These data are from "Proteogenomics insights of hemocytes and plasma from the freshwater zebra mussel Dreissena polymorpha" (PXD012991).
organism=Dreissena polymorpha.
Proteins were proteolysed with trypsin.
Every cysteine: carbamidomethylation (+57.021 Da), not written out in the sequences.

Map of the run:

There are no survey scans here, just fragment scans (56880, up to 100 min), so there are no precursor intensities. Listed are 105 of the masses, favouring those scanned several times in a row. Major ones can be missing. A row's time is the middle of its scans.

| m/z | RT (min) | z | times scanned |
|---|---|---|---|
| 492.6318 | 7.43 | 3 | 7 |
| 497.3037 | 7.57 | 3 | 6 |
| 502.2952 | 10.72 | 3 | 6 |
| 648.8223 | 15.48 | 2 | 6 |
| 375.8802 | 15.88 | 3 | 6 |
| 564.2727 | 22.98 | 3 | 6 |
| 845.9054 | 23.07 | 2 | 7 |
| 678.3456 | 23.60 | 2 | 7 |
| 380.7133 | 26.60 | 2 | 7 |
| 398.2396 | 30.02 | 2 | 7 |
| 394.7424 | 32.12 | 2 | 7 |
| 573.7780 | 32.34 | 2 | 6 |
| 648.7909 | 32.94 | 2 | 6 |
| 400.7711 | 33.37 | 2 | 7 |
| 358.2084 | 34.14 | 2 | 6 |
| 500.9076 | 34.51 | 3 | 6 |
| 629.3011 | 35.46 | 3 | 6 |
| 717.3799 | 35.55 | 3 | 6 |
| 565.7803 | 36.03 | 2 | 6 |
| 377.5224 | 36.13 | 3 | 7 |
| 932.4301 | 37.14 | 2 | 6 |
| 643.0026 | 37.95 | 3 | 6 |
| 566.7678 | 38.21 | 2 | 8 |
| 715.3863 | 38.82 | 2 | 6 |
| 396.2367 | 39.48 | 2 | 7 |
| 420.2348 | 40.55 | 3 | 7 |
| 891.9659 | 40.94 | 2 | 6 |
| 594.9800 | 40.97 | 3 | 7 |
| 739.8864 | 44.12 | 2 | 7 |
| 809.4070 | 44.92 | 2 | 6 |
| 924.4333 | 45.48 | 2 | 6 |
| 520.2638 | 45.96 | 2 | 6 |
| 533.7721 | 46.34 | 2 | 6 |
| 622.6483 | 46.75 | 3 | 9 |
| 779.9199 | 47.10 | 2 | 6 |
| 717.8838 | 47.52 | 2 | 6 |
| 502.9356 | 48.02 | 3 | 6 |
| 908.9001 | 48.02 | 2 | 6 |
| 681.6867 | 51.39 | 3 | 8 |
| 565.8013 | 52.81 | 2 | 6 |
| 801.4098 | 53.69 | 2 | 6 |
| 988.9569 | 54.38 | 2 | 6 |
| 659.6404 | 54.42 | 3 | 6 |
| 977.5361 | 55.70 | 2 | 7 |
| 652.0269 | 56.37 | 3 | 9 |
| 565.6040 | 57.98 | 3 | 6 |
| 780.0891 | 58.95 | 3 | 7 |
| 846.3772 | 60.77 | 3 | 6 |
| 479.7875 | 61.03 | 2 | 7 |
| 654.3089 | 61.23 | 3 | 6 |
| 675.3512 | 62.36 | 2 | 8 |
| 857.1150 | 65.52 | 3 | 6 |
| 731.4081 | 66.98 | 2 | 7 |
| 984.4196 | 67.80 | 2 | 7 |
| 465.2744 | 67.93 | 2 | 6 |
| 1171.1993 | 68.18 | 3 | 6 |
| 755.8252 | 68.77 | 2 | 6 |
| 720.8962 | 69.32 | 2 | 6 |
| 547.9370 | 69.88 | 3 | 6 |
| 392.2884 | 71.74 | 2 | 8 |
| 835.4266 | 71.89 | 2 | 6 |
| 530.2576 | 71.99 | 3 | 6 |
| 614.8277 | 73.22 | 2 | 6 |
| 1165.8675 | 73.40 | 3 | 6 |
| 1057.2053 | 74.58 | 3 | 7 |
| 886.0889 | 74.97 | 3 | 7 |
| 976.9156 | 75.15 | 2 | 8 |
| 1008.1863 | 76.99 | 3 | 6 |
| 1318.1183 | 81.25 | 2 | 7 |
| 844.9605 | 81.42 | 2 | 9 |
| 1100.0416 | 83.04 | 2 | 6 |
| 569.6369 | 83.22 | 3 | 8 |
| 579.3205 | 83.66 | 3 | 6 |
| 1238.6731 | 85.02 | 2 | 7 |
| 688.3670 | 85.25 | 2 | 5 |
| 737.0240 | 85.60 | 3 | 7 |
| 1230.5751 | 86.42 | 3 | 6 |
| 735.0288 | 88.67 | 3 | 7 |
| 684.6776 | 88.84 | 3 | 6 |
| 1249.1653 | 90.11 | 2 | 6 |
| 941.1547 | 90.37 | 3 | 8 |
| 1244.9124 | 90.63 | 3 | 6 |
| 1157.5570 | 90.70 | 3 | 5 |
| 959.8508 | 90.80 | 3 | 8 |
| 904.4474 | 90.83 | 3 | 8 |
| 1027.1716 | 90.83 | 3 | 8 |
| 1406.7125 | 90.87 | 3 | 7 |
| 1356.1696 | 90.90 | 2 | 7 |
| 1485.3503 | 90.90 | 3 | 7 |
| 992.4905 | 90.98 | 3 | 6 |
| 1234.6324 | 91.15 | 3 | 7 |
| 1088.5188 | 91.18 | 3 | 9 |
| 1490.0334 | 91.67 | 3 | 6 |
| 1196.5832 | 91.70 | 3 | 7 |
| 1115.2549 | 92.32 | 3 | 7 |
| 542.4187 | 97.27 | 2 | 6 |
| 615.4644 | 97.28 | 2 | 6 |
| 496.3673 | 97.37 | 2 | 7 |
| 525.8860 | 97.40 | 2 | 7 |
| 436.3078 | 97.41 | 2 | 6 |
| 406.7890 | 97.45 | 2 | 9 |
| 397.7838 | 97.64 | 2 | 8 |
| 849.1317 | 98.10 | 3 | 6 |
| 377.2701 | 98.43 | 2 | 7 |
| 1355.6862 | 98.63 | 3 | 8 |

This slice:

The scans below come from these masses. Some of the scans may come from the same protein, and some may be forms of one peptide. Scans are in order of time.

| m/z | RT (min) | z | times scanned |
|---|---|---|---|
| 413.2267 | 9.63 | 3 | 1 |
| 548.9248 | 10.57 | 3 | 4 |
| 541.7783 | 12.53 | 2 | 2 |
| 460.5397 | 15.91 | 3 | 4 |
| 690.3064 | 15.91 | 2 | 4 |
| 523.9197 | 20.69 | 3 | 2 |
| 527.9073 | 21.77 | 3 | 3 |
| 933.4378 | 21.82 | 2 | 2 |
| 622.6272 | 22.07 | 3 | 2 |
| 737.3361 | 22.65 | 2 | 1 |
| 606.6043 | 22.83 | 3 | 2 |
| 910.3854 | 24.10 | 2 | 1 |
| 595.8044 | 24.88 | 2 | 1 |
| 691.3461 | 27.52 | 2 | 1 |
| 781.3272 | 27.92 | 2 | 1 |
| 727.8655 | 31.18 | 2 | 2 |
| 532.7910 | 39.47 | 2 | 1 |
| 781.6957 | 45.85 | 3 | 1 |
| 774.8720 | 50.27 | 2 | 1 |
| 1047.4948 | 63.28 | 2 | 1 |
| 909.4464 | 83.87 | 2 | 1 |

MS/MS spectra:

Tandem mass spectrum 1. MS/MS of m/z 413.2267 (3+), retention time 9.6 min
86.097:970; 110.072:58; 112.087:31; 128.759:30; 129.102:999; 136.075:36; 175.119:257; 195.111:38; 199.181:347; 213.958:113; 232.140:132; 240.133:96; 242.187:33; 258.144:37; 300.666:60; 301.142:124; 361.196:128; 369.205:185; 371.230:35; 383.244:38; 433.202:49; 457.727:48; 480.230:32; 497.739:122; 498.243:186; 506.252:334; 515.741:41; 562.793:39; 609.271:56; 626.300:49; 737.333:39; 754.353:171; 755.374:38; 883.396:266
Putative peptide: LLKEQQEHGR
Confidence: 0.99
From: CYRIA/CYRIB Rac1 binding domain-containing protein (DPMN_083434, A0A9D3Y9B9)
Peak identities:
86.097 → immonium L/I
110.072 → immonium H
112.087 → immonium R-NH3
175.119 → y1
199.181 → a2
232.140 → y2
240.133 → int KE-H2O
242.187 → int LK
258.144 → int KE
371.230 → int LKE
433.202 → y7-H2O++
480.230 → y4-H2O
497.739 → y8-NH3++
498.243 → y4
506.252 → y8++
562.793 → y9++
609.271 → y5-NH3
626.300 → y5
737.333 → y6-NH3
754.353 → y6
883.396 → y7

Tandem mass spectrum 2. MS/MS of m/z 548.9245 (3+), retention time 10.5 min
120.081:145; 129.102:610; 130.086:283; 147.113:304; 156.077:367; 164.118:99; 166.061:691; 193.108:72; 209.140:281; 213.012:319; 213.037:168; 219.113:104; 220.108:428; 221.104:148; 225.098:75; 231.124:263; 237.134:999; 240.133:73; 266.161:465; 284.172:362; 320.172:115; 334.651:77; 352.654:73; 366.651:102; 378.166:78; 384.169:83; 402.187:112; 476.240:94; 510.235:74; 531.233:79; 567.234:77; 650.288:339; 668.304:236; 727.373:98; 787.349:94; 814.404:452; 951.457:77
Putative peptide: VHM(ox)YFHSGEEKHK
Confidence: 0.99
From: Superoxide dismutase copper/zinc binding domain-containing protein (DPMN_117744, A0A9D4JL19)
Peak identities:
120.081 → immonium F
129.102 → y1-H2O
130.086 → y1-NH3
147.113 → y1
209.140 → a2
237.134 → b2
266.161 → y2-H2O
284.172 → y2
320.172 → b3-CH4SO
384.169 → b3
476.240 → y8++
727.373 → y6
814.404 → y7
951.457 → y8

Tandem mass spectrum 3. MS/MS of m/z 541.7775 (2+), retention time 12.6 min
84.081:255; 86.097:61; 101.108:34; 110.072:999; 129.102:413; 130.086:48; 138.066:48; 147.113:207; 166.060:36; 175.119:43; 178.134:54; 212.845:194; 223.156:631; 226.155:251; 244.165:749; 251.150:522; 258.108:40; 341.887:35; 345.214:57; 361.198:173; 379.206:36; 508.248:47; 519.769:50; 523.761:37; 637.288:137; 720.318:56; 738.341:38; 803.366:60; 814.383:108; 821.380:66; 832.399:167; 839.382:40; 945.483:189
Putative peptide: HLQEETTPK
Confidence: 0.99
From: CYRIA/CYRIB Rac1 binding domain-containing protein (DPMN_083434, A0A9D3Y9B9)
Peak identities:
84.081 → immonium K-NH3
86.097 → immonium L/I
101.108 → immonium K
110.072 → immonium H
129.102 → y1-H2O
130.086 → y1-NH3
147.113 → y1
223.156 → a2
226.155 → y2-H2O
244.165 → y2
251.150 → b2
258.108 → int QE
345.214 → y3
361.198 → b3-H2O
379.206 → b3
508.248 → b4
637.288 → b5
720.318 → b6-H2O
738.341 → b6
814.383 → y7-H2O
821.380 → b7-H2O
832.399 → y7
839.382 → b7
945.483 → y8

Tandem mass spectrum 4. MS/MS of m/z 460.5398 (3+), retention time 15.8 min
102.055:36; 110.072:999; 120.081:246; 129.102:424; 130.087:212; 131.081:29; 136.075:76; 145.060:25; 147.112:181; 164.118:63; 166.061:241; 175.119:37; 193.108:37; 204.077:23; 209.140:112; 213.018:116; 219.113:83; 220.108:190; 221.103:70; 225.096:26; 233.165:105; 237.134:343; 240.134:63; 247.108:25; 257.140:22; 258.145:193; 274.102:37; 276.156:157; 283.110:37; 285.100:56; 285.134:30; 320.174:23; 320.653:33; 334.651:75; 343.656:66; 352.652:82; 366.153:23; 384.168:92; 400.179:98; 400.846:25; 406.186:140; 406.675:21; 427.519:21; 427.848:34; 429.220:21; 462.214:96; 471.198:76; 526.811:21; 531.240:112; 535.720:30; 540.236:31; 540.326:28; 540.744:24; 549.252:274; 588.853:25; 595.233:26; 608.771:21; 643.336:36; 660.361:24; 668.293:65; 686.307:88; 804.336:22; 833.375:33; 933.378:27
Compared with scan 2, the neutral mass is about 265.15 Da lighter. Shared peaks include that scan's b2, b3 and y1. Moved by the same mass, divided by the ion's charge: that scan's y6 to 462.214 (y4 here), y7 to 549.252 (y5 here), y8 to 686.307 (y6 here), y8++ to 343.656 (y6++ here).
Putative peptide: VHM(ox)YFHSGEEK
Confidence: 0.99
From: Superoxide dismutase copper/zinc binding domain-containing protein (DPMN_117744, A0A9D4JL19)
Peak identities:
102.055 → immonium E
110.072 → immonium H
120.081 → immonium F
129.102 → y1-H2O
130.087 → y1-NH3
136.075 → immonium Y
145.060 → int SG
147.112 → y1
209.140 → a2
225.096 → int HS
237.134 → b2
257.140 → int FH-CO
258.145 → y2-H2O
274.102 → int SGE
276.156 → y2
285.100 → int HM(ox)
285.134 → int FH
334.651 → y6-H2O++
343.656 → y6++
366.153 → b3-H2O
384.168 → b3
427.519 → y10+++
462.214 → y4
531.240 → y5-H2O
549.252 → y5
595.233 → int HM(ox)YF
668.293 → y6-H2O
686.307 → y6
833.375 → y7

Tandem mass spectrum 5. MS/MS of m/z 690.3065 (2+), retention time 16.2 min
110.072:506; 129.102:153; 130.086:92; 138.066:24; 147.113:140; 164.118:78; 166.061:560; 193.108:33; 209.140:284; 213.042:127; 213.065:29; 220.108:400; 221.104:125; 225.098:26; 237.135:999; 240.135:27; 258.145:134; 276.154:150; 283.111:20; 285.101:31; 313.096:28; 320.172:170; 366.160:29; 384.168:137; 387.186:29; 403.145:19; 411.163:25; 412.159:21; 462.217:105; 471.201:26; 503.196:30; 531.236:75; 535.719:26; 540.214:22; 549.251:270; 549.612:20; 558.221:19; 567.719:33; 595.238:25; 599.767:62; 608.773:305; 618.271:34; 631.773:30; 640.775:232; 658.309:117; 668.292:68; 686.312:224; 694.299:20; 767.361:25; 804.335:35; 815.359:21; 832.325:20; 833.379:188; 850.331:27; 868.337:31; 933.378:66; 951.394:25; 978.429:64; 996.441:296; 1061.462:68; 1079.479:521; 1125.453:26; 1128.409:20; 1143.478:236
Same neutral mass as scan 4, in a different charge state and at about the same time. Recurring here: scan 4's b2, b3, y1, y2, y4, y5, y6 and y7.
Putative peptide: VHM(ox)YFHSGEEK
Confidence: 0.99
From: Superoxide dismutase copper/zinc binding domain-containing protein (DPMN_117744, A0A9D4JL19)
Peak identities:
110.072 → immonium H
129.102 → y1-H2O
130.086 → y1-NH3
147.113 → y1
209.140 → a2
225.098 → int HS
237.135 → b2
258.145 → y2-H2O
276.154 → y2
285.101 → int HM(ox)
320.172 → b3-CH4SO
366.160 → b3-H2O
384.168 → b3
387.186 → y3-H2O
403.145 → int SGEE
411.163 → int HSGE
462.217 → y4
531.236 → y5-H2O
549.251 → y5
608.773 → y10-CH4SO++
631.773 → y10-H2O++
640.775 → y10++
658.309 → parent-CH4SO++
668.292 → y6-H2O
686.312 → y6
694.299 → b5
767.361 → b6-CH4SO
815.359 → y7-H2O
833.379 → y7
978.429 → y8-H2O
996.441 → y8
1079.479 → y9-CH4SO
1125.453 → y9-H2O
1143.478 → y9

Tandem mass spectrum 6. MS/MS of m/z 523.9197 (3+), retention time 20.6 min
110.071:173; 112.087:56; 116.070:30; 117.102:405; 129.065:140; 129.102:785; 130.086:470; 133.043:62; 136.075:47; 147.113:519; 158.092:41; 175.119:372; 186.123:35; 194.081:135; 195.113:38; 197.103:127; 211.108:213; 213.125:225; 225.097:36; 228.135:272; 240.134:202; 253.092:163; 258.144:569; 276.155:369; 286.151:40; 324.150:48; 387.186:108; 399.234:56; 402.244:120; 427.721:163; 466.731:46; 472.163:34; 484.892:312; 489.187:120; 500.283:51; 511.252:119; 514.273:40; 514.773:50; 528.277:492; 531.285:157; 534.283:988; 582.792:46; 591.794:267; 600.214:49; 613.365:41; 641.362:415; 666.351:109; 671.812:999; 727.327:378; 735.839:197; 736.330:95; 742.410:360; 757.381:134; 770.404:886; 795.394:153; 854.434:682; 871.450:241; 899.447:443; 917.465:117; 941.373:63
Putative peptide: not identified

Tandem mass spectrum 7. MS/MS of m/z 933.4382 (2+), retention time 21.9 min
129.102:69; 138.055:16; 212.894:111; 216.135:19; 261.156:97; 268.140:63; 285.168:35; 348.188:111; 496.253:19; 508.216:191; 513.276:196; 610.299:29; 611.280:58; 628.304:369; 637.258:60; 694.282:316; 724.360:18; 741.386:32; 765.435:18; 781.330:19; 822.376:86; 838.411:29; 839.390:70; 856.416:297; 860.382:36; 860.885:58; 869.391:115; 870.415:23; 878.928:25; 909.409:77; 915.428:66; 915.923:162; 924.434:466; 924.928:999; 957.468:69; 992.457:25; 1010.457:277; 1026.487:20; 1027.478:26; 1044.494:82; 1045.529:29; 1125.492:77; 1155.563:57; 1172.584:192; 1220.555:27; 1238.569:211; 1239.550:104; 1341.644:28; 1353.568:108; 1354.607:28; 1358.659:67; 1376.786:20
Putative peptide: QRLDDLDTSKGECSGGK
Confidence: 0.99
From: Superoxide dismutase copper/zinc binding domain-containing protein (DPMN_117744, A0A9D4JL19)
Peak identities:
129.102 → y1-H2O
216.135 → int SK
261.156 → y3
268.140 → b2-NH3
285.168 → b2
348.188 → y4
496.253 → b4-NH3
508.216 → y5
513.276 → b4
610.299 → b5-H2O
611.280 → b5-NH3
628.304 → b5
637.258 → y6
694.282 → y7
724.360 → b6-NH3
741.386 → b6
822.376 → y8
838.411 → b7-H2O
839.390 → b7-NH3
856.416 → b7
860.382 → b16++
860.885 → y16-NH3++
909.409 → y9
924.434 → parent-H2O++
924.928 → parent-NH3++
957.468 → b8
992.457 → y10-H2O
1010.457 → y10
1026.487 → b9-H2O
1027.478 → b9-NH3
1044.494 → b9
1125.492 → y11
1155.563 → b10-NH3
1172.584 → b10
1220.555 → y12-H2O
1238.569 → y12
1341.644 → b12-NH3
1358.659 → b12

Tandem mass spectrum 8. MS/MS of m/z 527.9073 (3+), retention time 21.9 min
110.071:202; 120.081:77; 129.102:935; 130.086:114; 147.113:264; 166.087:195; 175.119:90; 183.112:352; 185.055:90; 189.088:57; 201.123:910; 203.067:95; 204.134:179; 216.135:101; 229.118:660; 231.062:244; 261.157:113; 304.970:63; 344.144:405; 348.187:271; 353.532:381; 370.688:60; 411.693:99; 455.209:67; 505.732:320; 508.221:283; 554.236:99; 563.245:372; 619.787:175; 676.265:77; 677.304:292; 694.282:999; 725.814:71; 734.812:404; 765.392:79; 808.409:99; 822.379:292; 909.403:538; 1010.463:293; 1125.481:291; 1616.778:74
Against scan 7, this peptide measures about 284.16 Da lighter. The peaks in common include scan 7's y3, y4, y5, y7, y8, y9, y10 and y11. Moved by the same mass: that scan's b4 to 229.118 (b2 here), b5 to 344.144 (b3 here).
Putative peptide: LDDLDTSKGECSGGK
Confidence: 0.99
From: Superoxide dismutase copper/zinc binding domain-containing protein (DPMN_117744, A0A9D4JL19)
Peak identities:
129.102 → y1-H2O
130.086 → y1-NH3
147.113 → y1
166.087 → y4-NH3++
189.088 → int TS
201.123 → a2
203.067 → int DD-CO
204.134 → y2
216.135 → int SK
229.118 → b2
231.062 → int DD
261.157 → y3
344.144 → b3
348.187 → y4
411.693 → y8++
455.209 → y9++
505.732 → y10++
508.221 → y5
563.245 → y11++
619.787 → y12++
676.265 → y7-H2O
677.304 → y13++
694.282 → y7
725.814 → y14-H2O++
734.812 → y14++
822.379 → y8
909.403 → y9
1010.463 → y10
1125.481 → y11

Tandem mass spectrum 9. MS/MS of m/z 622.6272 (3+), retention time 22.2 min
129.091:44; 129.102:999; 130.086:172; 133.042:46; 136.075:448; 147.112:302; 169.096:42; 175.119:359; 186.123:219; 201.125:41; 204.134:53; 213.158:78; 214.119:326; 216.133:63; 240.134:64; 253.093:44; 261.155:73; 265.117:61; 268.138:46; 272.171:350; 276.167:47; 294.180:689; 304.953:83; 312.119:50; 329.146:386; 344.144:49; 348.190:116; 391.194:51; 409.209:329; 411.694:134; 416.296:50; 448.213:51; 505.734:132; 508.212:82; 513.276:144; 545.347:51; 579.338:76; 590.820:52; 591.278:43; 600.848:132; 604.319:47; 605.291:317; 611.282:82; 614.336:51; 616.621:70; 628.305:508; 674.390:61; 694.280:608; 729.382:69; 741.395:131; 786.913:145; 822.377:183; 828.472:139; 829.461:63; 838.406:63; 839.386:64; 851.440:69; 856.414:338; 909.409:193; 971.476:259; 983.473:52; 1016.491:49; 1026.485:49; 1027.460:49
Same neutral mass as scan 7, at another charge and at about the same time. Recurring here: scan 7's b6, b7, y3, y4, y5, y7, y8 and y9.
Putative peptide: QRLDDLDTSKGECSGGK
Confidence: 0.99
From: Superoxide dismutase copper/zinc binding domain-containing protein (DPMN_117744, A0A9D4JL19)
Peak identities:
129.102 → y1-H2O
130.086 → y1-NH3
133.042 → immonium C(cam)
147.112 → y1
186.123 → y2-H2O
204.134 → y2
261.155 → y3
268.138 → b2-NH3
344.144 → int LDD
348.190 → y4
411.694 → y8++
505.734 → y10++
508.212 → y5
513.276 → b4
611.282 → b5-NH3
616.621 → parent-H2O+++
628.305 → b5
694.280 → y7
741.395 → b6
822.377 → y8
838.406 → b7-H2O
839.386 → b7-NH3
856.414 → b7
909.409 → y9
1026.485 → b9-H2O
1027.460 → b9-NH3

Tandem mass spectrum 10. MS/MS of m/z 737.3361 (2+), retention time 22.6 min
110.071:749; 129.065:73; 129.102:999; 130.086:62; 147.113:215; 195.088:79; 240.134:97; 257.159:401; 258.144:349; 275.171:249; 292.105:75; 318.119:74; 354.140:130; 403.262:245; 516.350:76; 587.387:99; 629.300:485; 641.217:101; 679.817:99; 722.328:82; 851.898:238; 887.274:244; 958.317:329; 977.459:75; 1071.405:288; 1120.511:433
Putative peptide: DTHGDDMDALKQK
Confidence: 0.99
From: Superoxide dismutase copper/zinc binding domain-containing protein (DPMN_117744, A0A9D4JL19)
Peak identities:
110.071 → immonium H
129.102 → y1-H2O
130.086 → y1-NH3
147.113 → y1
195.088 → int HG
257.159 → y2-H2O
258.144 → y2-NH3
275.171 → y2
354.140 → b3
403.262 → y3
516.350 → y4
587.387 → y5
629.300 → y11++
641.217 → b6
679.817 → y12++
887.274 → b8
958.317 → b9
1071.405 → b10

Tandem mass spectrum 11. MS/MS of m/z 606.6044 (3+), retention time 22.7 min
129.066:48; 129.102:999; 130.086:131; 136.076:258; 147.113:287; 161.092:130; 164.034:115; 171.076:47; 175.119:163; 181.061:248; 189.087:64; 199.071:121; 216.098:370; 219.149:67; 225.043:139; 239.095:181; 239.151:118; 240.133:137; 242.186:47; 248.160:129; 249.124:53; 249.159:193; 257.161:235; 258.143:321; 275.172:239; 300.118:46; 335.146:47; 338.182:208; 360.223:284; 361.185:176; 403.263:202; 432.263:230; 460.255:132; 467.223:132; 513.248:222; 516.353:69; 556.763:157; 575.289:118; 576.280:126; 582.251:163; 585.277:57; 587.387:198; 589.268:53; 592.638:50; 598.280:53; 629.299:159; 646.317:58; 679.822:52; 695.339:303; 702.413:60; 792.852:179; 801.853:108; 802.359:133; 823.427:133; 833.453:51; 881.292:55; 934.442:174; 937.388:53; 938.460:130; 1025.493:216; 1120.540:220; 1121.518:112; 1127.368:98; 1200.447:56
Relative to scan 10, the neutral mass is about 344.13 Da heavier. Shared peaks include that scan's y1, y2, y3, y4, y5, y11++ and y12++.
Putative peptide: SQEDTHGDDMDALKQK
Confidence: 0.99
From: Superoxide dismutase copper/zinc binding domain-containing protein (DPMN_117744, A0A9D4JL19)
Peak identities:
129.102 → y1-H2O
130.086 → y1-NH3
147.113 → y1
199.071 → b2-NH3
216.098 → b2
257.161 → y2-H2O
258.143 → y2-NH3
275.172 → y2
403.263 → y3
516.353 → y4
587.387 → y5
629.299 → y11++
679.822 → y12++
702.413 → y6
792.852 → y14-H2O++
801.853 → y14++
802.359 → y14++ 13C
833.453 → y7
1120.540 → y10

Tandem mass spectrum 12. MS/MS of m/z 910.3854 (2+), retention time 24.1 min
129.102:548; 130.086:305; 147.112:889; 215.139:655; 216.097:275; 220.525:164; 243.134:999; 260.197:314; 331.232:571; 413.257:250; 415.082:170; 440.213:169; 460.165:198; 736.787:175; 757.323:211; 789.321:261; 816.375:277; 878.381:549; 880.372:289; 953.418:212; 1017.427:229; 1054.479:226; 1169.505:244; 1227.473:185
Putative peptide: LESQEDTHGDDM(ox)DALK
Confidence: 0.90
From: Superoxide dismutase copper/zinc binding domain-containing protein (DPMN_117744, A0A9D4JL19)
Peak identities:
129.102 → y1-H2O
130.086 → y1-NH3
147.112 → y1
215.139 → a2
216.097 → int SQ
243.134 → b2
260.197 → y2
331.232 → y3
440.213 → b4-H2O
460.165 → int SQED
757.323 → y14-CH4SO++
789.321 → y14++
816.375 → y8-CH4SO
878.381 → parent-CH4SO++
880.372 → y8
1017.427 → y9
1054.479 → y10-CH4SO
1169.505 → y11-CH4SO
1227.473 → b11

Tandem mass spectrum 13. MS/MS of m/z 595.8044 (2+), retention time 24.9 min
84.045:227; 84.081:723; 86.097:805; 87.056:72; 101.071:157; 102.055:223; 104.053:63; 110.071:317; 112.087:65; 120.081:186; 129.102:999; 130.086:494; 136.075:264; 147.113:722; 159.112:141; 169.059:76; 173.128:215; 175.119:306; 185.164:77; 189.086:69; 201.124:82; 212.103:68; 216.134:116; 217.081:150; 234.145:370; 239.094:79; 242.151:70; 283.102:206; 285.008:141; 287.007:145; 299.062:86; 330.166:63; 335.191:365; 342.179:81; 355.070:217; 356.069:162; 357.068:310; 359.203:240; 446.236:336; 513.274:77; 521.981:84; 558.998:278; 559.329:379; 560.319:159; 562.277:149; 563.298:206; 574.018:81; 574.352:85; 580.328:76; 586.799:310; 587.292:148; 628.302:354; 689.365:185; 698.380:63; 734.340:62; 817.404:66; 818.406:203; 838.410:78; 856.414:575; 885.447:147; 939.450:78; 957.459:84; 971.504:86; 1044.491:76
Compared with scan 9, the neutral mass is about 675.27 Da lighter. The peaks in common include that scan's b4, b5, b7 and y1. Moved by the same mass: that scan's y9 to 234.145 (y2 here).
Putative peptide: QRLDDLDTSK
Confidence: 0.99
From: Superoxide dismutase copper/zinc binding domain-containing protein (DPMN_117744, A0A9D4JL19)
Peak identities:
84.045 → immonium Q-NH3
84.081 → immonium K-NH3
86.097 → immonium L/I
101.071 → a1
112.087 → immonium R-NH3
129.102 → y1-H2O
130.086 → y1-NH3
147.113 → y1
216.134 → y2-H2O
234.145 → y2
330.166 → int LDT
335.191 → y3
513.274 → b4
563.298 → y5
586.799 → parent-H2O++
587.292 → parent-NH3++
628.302 → b5
838.410 → b7-H2O
856.414 → b7
939.450 → b8-H2O
957.459 → b8
1044.491 → b9

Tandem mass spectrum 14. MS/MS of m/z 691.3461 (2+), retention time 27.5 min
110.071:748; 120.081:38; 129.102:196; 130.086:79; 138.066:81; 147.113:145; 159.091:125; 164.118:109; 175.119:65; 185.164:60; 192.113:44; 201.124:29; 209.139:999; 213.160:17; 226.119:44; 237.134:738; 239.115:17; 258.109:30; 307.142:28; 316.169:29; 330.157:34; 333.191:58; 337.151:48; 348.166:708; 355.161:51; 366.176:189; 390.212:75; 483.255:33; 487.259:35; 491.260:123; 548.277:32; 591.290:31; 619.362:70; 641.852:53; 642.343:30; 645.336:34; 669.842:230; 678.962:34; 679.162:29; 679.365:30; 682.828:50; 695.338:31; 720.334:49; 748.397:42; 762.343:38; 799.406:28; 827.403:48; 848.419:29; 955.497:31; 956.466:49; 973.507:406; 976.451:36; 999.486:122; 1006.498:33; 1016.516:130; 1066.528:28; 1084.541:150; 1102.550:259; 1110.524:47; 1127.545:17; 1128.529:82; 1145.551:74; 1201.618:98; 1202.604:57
Putative peptide: HVGGATDPIEVMR
Confidence: 0.80
Close rivals: other 0.20
From: hydroxyacylglutathione hydrolase (DPMN_062959, A0A9D4HKM3), if the peptide is right
Peak identities:
110.071 → immonium H
175.119 → y1
209.139 → a2
237.134 → b2
682.828 → parent-NH3++
848.419 → b9
1127.545 → y11-H2O
1128.529 → y11-NH3
1145.551 → y11

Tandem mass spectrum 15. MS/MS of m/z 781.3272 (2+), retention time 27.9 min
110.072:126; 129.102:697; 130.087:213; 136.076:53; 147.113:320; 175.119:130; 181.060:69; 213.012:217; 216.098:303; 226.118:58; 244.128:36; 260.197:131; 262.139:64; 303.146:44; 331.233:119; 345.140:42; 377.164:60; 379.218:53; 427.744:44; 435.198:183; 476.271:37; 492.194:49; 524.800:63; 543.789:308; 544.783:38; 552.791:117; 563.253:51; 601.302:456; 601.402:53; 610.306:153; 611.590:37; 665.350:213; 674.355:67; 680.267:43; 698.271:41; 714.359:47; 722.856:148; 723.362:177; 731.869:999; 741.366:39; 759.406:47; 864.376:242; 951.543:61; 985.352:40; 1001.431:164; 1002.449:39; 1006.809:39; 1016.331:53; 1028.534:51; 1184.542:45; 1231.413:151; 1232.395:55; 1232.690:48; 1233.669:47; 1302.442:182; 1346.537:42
Relative to scan 11, the neutral mass is about 256.15 Da lighter. The peaks in common include that scan's b2 and y1. Moved by the same mass: that scan's y4 to 260.197 (y2 here), y5 to 331.233 (y3 here), y10 to 864.376 (y8 here).
Putative peptide: SQEDTHGDDMDALK
Confidence: 0.99
From: Superoxide dismutase copper/zinc binding domain-containing protein (DPMN_117744, A0A9D4JL19)
Peak identities:
110.072 → immonium H
129.102 → y1-H2O
130.087 → y1-NH3
147.113 → y1
216.098 → b2
260.197 → y2
331.233 → y3
345.140 → b3
680.267 → b6-H2O
698.271 → b6
864.376 → y8
985.352 → b9
1001.431 → y9
1231.413 → b11
1302.442 → b12
1346.537 → y12

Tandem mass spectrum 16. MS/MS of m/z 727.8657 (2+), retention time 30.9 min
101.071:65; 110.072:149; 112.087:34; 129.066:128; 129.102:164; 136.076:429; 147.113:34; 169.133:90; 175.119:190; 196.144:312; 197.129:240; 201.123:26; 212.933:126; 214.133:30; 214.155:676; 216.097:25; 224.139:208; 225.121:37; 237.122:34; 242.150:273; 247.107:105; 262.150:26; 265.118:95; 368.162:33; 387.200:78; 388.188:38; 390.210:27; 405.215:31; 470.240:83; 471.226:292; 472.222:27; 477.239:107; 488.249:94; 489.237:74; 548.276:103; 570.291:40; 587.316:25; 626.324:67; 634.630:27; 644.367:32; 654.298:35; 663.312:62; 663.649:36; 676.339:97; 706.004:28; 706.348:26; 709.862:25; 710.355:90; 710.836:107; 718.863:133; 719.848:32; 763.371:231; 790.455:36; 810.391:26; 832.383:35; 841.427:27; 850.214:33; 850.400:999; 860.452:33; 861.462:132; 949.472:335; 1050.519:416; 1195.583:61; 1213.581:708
Putative peptide: QIYTVSSQASQSR
Confidence: 0.99
From: Uncharacterized protein (DPMN_167706, A0A9D4F193)
Peak identities:
101.071 → a1
112.087 → immonium R-NH3
136.076 → immonium Y
175.119 → y1
201.123 → int TV
214.155 → a2
216.097 → int SQ
224.139 → b2-H2O
225.121 → b2-NH3
237.122 → int YT-CO
242.150 → b2
247.107 → int YT-H2O
262.150 → y2
265.118 → int YT
387.200 → b3-H2O
388.188 → b3-NH3
390.210 → y3
405.215 → b3
477.239 → y4
488.249 → b4-H2O
489.237 → b4-NH3
548.276 → y5
587.316 → b5-H2O
676.339 → y6
718.863 → parent-H2O++
763.371 → y7
850.400 → y8
949.472 → y9
1050.519 → y10
1213.581 → y11

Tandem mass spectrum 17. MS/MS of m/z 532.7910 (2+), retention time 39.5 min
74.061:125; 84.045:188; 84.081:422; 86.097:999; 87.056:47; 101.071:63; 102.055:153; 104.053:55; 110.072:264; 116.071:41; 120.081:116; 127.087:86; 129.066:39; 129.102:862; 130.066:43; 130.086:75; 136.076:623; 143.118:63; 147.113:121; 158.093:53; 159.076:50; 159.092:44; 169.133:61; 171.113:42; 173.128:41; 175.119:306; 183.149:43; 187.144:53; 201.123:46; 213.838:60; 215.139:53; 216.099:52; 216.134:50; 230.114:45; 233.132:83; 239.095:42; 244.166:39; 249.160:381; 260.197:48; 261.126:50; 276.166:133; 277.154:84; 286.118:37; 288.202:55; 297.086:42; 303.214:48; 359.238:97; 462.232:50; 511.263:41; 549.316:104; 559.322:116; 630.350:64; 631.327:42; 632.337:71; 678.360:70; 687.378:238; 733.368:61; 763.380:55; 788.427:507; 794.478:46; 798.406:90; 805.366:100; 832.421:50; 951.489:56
Putative peptide: LYTGAAEAIR
Confidence: 0.99
From: CYRIA/CYRIB Rac1 binding domain-containing protein (DPMN_083434, A0A9D3Y9B9)
Peak identities:
74.061 → immonium T
84.045 → immonium E-H2O
86.097 → immonium L/I
101.071 → int GA-CO
102.055 → immonium E
129.066 → int GA
136.076 → immonium Y
158.093 → y1-NH3
159.076 → int TG
175.119 → y1
230.114 → int TGA
249.160 → a2
277.154 → b2
288.202 → y2
359.238 → y3
559.322 → y5
630.350 → y6
687.378 → y7
788.427 → y8
951.489 → y9

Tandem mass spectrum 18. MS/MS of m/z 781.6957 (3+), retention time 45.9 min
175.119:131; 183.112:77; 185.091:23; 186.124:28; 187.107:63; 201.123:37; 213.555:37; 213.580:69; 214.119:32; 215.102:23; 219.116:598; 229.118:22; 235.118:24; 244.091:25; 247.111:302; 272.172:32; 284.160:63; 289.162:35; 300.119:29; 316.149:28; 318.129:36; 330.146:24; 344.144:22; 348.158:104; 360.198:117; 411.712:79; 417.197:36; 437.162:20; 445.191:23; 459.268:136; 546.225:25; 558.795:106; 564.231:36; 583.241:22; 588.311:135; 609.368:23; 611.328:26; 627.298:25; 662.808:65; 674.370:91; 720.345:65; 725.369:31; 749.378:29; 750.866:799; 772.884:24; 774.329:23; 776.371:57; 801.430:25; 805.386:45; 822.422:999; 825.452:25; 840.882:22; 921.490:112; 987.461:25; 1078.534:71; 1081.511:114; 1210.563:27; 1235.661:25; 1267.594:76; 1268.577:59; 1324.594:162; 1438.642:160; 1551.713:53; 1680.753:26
Putative peptide: M(ox)VTTDVELNGGECVPHEVANR
Confidence: 0.99
From: CYRIA/CYRIB Rac1 binding domain-containing protein (DPMN_083434, A0A9D3Y9B9)
Peak identities:
175.119 → y1
183.112 → b2-CH4SO
187.107 → int DV-CO
201.123 → int VT
215.102 → int DV
219.116 → a2
229.118 → int VE
235.118 → int PH
244.091 → int GGE
247.111 → b2
284.160 → b3-CH4SO
289.162 → y2
300.119 → int TTD-H2O
316.149 → int TDV
318.129 → int TTD
330.146 → b3-H2O
344.144 → int DVE
348.158 → b3
360.198 → y3
411.712 → y7++
417.197 → int VTTD
445.191 → int TDVE
459.268 → y4
546.225 → b5-H2O
564.231 → b5
588.311 → y5
662.808 → y12++
725.369 → y6
774.329 → b7-H2O
776.371 → y14++
805.386 → y7-NH3
822.422 → y7
840.882 → y15++
921.490 → y8
1081.511 → y9
1210.563 → y10
1267.594 → y11
1324.594 → y12
1438.642 → y13
1551.713 → y14
1680.753 → y15

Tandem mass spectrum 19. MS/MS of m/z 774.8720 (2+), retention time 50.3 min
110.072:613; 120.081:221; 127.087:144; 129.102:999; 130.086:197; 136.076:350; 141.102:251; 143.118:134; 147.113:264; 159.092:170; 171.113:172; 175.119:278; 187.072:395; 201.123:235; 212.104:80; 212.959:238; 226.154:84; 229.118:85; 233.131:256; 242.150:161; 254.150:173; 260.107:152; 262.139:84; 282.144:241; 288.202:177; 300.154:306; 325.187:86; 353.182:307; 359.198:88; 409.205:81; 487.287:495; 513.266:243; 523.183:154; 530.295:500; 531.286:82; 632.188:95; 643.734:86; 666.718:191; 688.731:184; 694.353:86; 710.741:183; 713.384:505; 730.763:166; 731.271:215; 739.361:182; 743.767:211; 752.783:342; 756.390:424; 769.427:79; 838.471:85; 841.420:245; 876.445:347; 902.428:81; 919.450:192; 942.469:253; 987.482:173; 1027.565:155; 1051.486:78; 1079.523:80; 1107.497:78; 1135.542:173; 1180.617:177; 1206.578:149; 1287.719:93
Putative peptide: no confident match

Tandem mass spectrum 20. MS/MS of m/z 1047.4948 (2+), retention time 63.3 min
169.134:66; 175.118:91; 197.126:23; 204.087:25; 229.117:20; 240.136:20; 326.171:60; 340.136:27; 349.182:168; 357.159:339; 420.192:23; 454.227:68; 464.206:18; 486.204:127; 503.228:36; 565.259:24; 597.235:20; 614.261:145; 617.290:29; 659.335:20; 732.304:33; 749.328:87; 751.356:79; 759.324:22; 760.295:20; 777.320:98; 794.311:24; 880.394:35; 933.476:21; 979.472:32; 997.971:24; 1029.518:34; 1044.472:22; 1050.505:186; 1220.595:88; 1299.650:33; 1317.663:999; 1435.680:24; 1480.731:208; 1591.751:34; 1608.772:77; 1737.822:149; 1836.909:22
Putative peptide: CPVEQYPGIAVESVTDSSR
Confidence: 0.99
From: NECAP PHear domain-containing protein (DPMN_119947, A0A9D4GJ14)
Peak identities:
169.134 → int PV-CO
175.118 → y1
197.126 → int PV
229.117 → int VE
326.171 → int PVE
349.182 → y3
357.159 → b3
454.227 → int PVEQ
464.206 → y4
486.204 → b4
565.259 → y5
597.235 → b5-NH3
614.261 → b5
617.290 → int PVEQY
659.335 → y13++
749.328 → a6
751.356 → y7
759.324 → b6-H2O
760.295 → b6-NH3
777.320 → b6
880.394 → y8
979.472 → y9
1044.472 → b9
1050.505 → y10
1220.595 → y12
1299.650 → y13-H2O
1317.663 → y13
1480.731 → y14
1591.751 → y15-NH3
1608.772 → y15
1737.822 → y16
1836.909 → y17

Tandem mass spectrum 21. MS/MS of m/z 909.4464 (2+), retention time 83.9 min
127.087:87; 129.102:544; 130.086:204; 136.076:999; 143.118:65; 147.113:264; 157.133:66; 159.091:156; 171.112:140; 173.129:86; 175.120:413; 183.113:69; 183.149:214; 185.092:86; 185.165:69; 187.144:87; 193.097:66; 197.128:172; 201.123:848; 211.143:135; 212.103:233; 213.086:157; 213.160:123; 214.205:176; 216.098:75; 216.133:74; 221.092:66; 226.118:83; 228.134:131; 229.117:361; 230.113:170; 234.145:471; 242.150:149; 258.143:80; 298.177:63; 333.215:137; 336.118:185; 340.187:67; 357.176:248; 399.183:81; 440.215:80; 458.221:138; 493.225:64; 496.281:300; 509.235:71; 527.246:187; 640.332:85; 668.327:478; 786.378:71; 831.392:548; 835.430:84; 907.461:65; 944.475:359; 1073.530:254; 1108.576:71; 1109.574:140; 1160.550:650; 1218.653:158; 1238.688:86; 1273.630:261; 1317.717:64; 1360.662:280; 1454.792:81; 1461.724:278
Putative peptide: DLQTSLSELYGDYVSK
Confidence: 0.99
From: Protein kinase domain-containing protein (DPMN_040705, A0A9D4CVI7)
Peak identities:
129.102 → y1-H2O
130.086 → y1-NH3
136.076 → immonium Y
147.113 → y1
193.097 → int YG-CO
201.123 → a2
212.103 → int QT-H2O
216.133 → y2-H2O
221.092 → int YG
229.117 → b2
230.113 → int QT
234.145 → y2
242.150 → int LQ
333.215 → y3
336.118 → int YGD
357.176 → b3
440.215 → b4-H2O
458.221 → b4
496.281 → y4
527.246 → b5-H2O
640.332 → b6-H2O
668.327 → y6
786.378 → y14-H2O++
831.392 → y7
944.475 → y8
1073.530 → y9
1160.550 → y10
1273.630 → y11
1360.662 → y12
1461.724 → y13

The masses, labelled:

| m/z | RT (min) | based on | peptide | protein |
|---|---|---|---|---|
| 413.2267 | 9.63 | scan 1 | LLKEQQEHGR | CYRIA/CYRIB Rac1 binding domain-containing protein (A0A9D3Y9B9) |
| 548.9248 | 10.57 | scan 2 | VHM(ox)YFHSGEEKHK | Superoxide dismutase copper/zinc binding domain-containing protein (A0A9D4JL19) |
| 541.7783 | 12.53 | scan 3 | HLQEETTPK | CYRIA/CYRIB Rac1 binding domain-containing protein (A0A9D3Y9B9) |
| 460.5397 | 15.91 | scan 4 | VHM(ox)YFHSGEEK | Superoxide dismutase copper/zinc binding domain-containing protein (A0A9D4JL19) |
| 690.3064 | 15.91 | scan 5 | VHM(ox)YFHSGEEK | Superoxide dismutase copper/zinc binding domain-containing protein (A0A9D4JL19) |
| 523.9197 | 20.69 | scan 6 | unassigned | - |
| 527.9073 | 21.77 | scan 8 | LDDLDTSKGECSGGK | Superoxide dismutase copper/zinc binding domain-containing protein (A0A9D4JL19) |
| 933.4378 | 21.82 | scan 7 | QRLDDLDTSKGECSGGK | Superoxide dismutase copper/zinc binding domain-containing protein (A0A9D4JL19) |
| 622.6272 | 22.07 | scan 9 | QRLDDLDTSKGECSGGK | Superoxide dismutase copper/zinc binding domain-containing protein (A0A9D4JL19) |
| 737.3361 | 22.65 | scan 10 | DTHGDDMDALKQK | Superoxide dismutase copper/zinc binding domain-containing protein (A0A9D4JL19) |
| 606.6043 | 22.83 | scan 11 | SQEDTHGDDMDALKQK | Superoxide dismutase copper/zinc binding domain-containing protein (A0A9D4JL19) |
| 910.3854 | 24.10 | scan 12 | LESQEDTHGDDM(ox)DALK | Superoxide dismutase copper/zinc binding domain-containing protein (A0A9D4JL19) |
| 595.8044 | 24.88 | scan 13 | QRLDDLDTSK | Superoxide dismutase copper/zinc binding domain-containing protein (A0A9D4JL19) |
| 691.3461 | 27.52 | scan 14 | HVGGATDPIEVMR (uncertain) | hydroxyacylglutathione hydrolase (A0A9D4HKM3), if the peptide is right |
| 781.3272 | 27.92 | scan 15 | SQEDTHGDDMDALK | Superoxide dismutase copper/zinc binding domain-containing protein (A0A9D4JL19) |
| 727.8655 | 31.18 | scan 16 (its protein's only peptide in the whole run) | QIYTVSSQASQSR | Uncharacterized protein (A0A9D4F193) (rests on one peptide) |
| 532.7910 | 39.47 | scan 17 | LYTGAAEAIR | CYRIA/CYRIB Rac1 binding domain-containing protein (A0A9D3Y9B9) |
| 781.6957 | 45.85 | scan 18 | M(ox)VTTDVELNGGECVPHEVANR | CYRIA/CYRIB Rac1 binding domain-containing protein (A0A9D3Y9B9) |
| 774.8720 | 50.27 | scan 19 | unassigned | - |
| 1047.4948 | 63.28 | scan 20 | CPVEQYPGIAVESVTDSSR | NECAP PHear domain-containing protein (A0A9D4GJ14) |
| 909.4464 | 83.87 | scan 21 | DLQTSLSELYGDYVSK | Protein kinase domain-containing protein (A0A9D4CVI7) |

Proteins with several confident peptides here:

- Scans 1, 3, 17 and 18: 4 peptides of CYRIA/CYRIB Rac1 binding domain-containing protein (DPMN_083434, A0A9D3Y9B9). These scans cover residues 57-66, 170-190, 291-300 and 315-323 of its 330 residues.
- Scans 2, 4, 5, 7, 8, 9, 10, 11, 12, 13 and 15: 9 peptides of Superoxide dismutase copper/zinc binding domain-containing protein (DPMN_117744, A0A9D4JL19). These scans cover residues 38-55 and 61-90 of its 268 residues.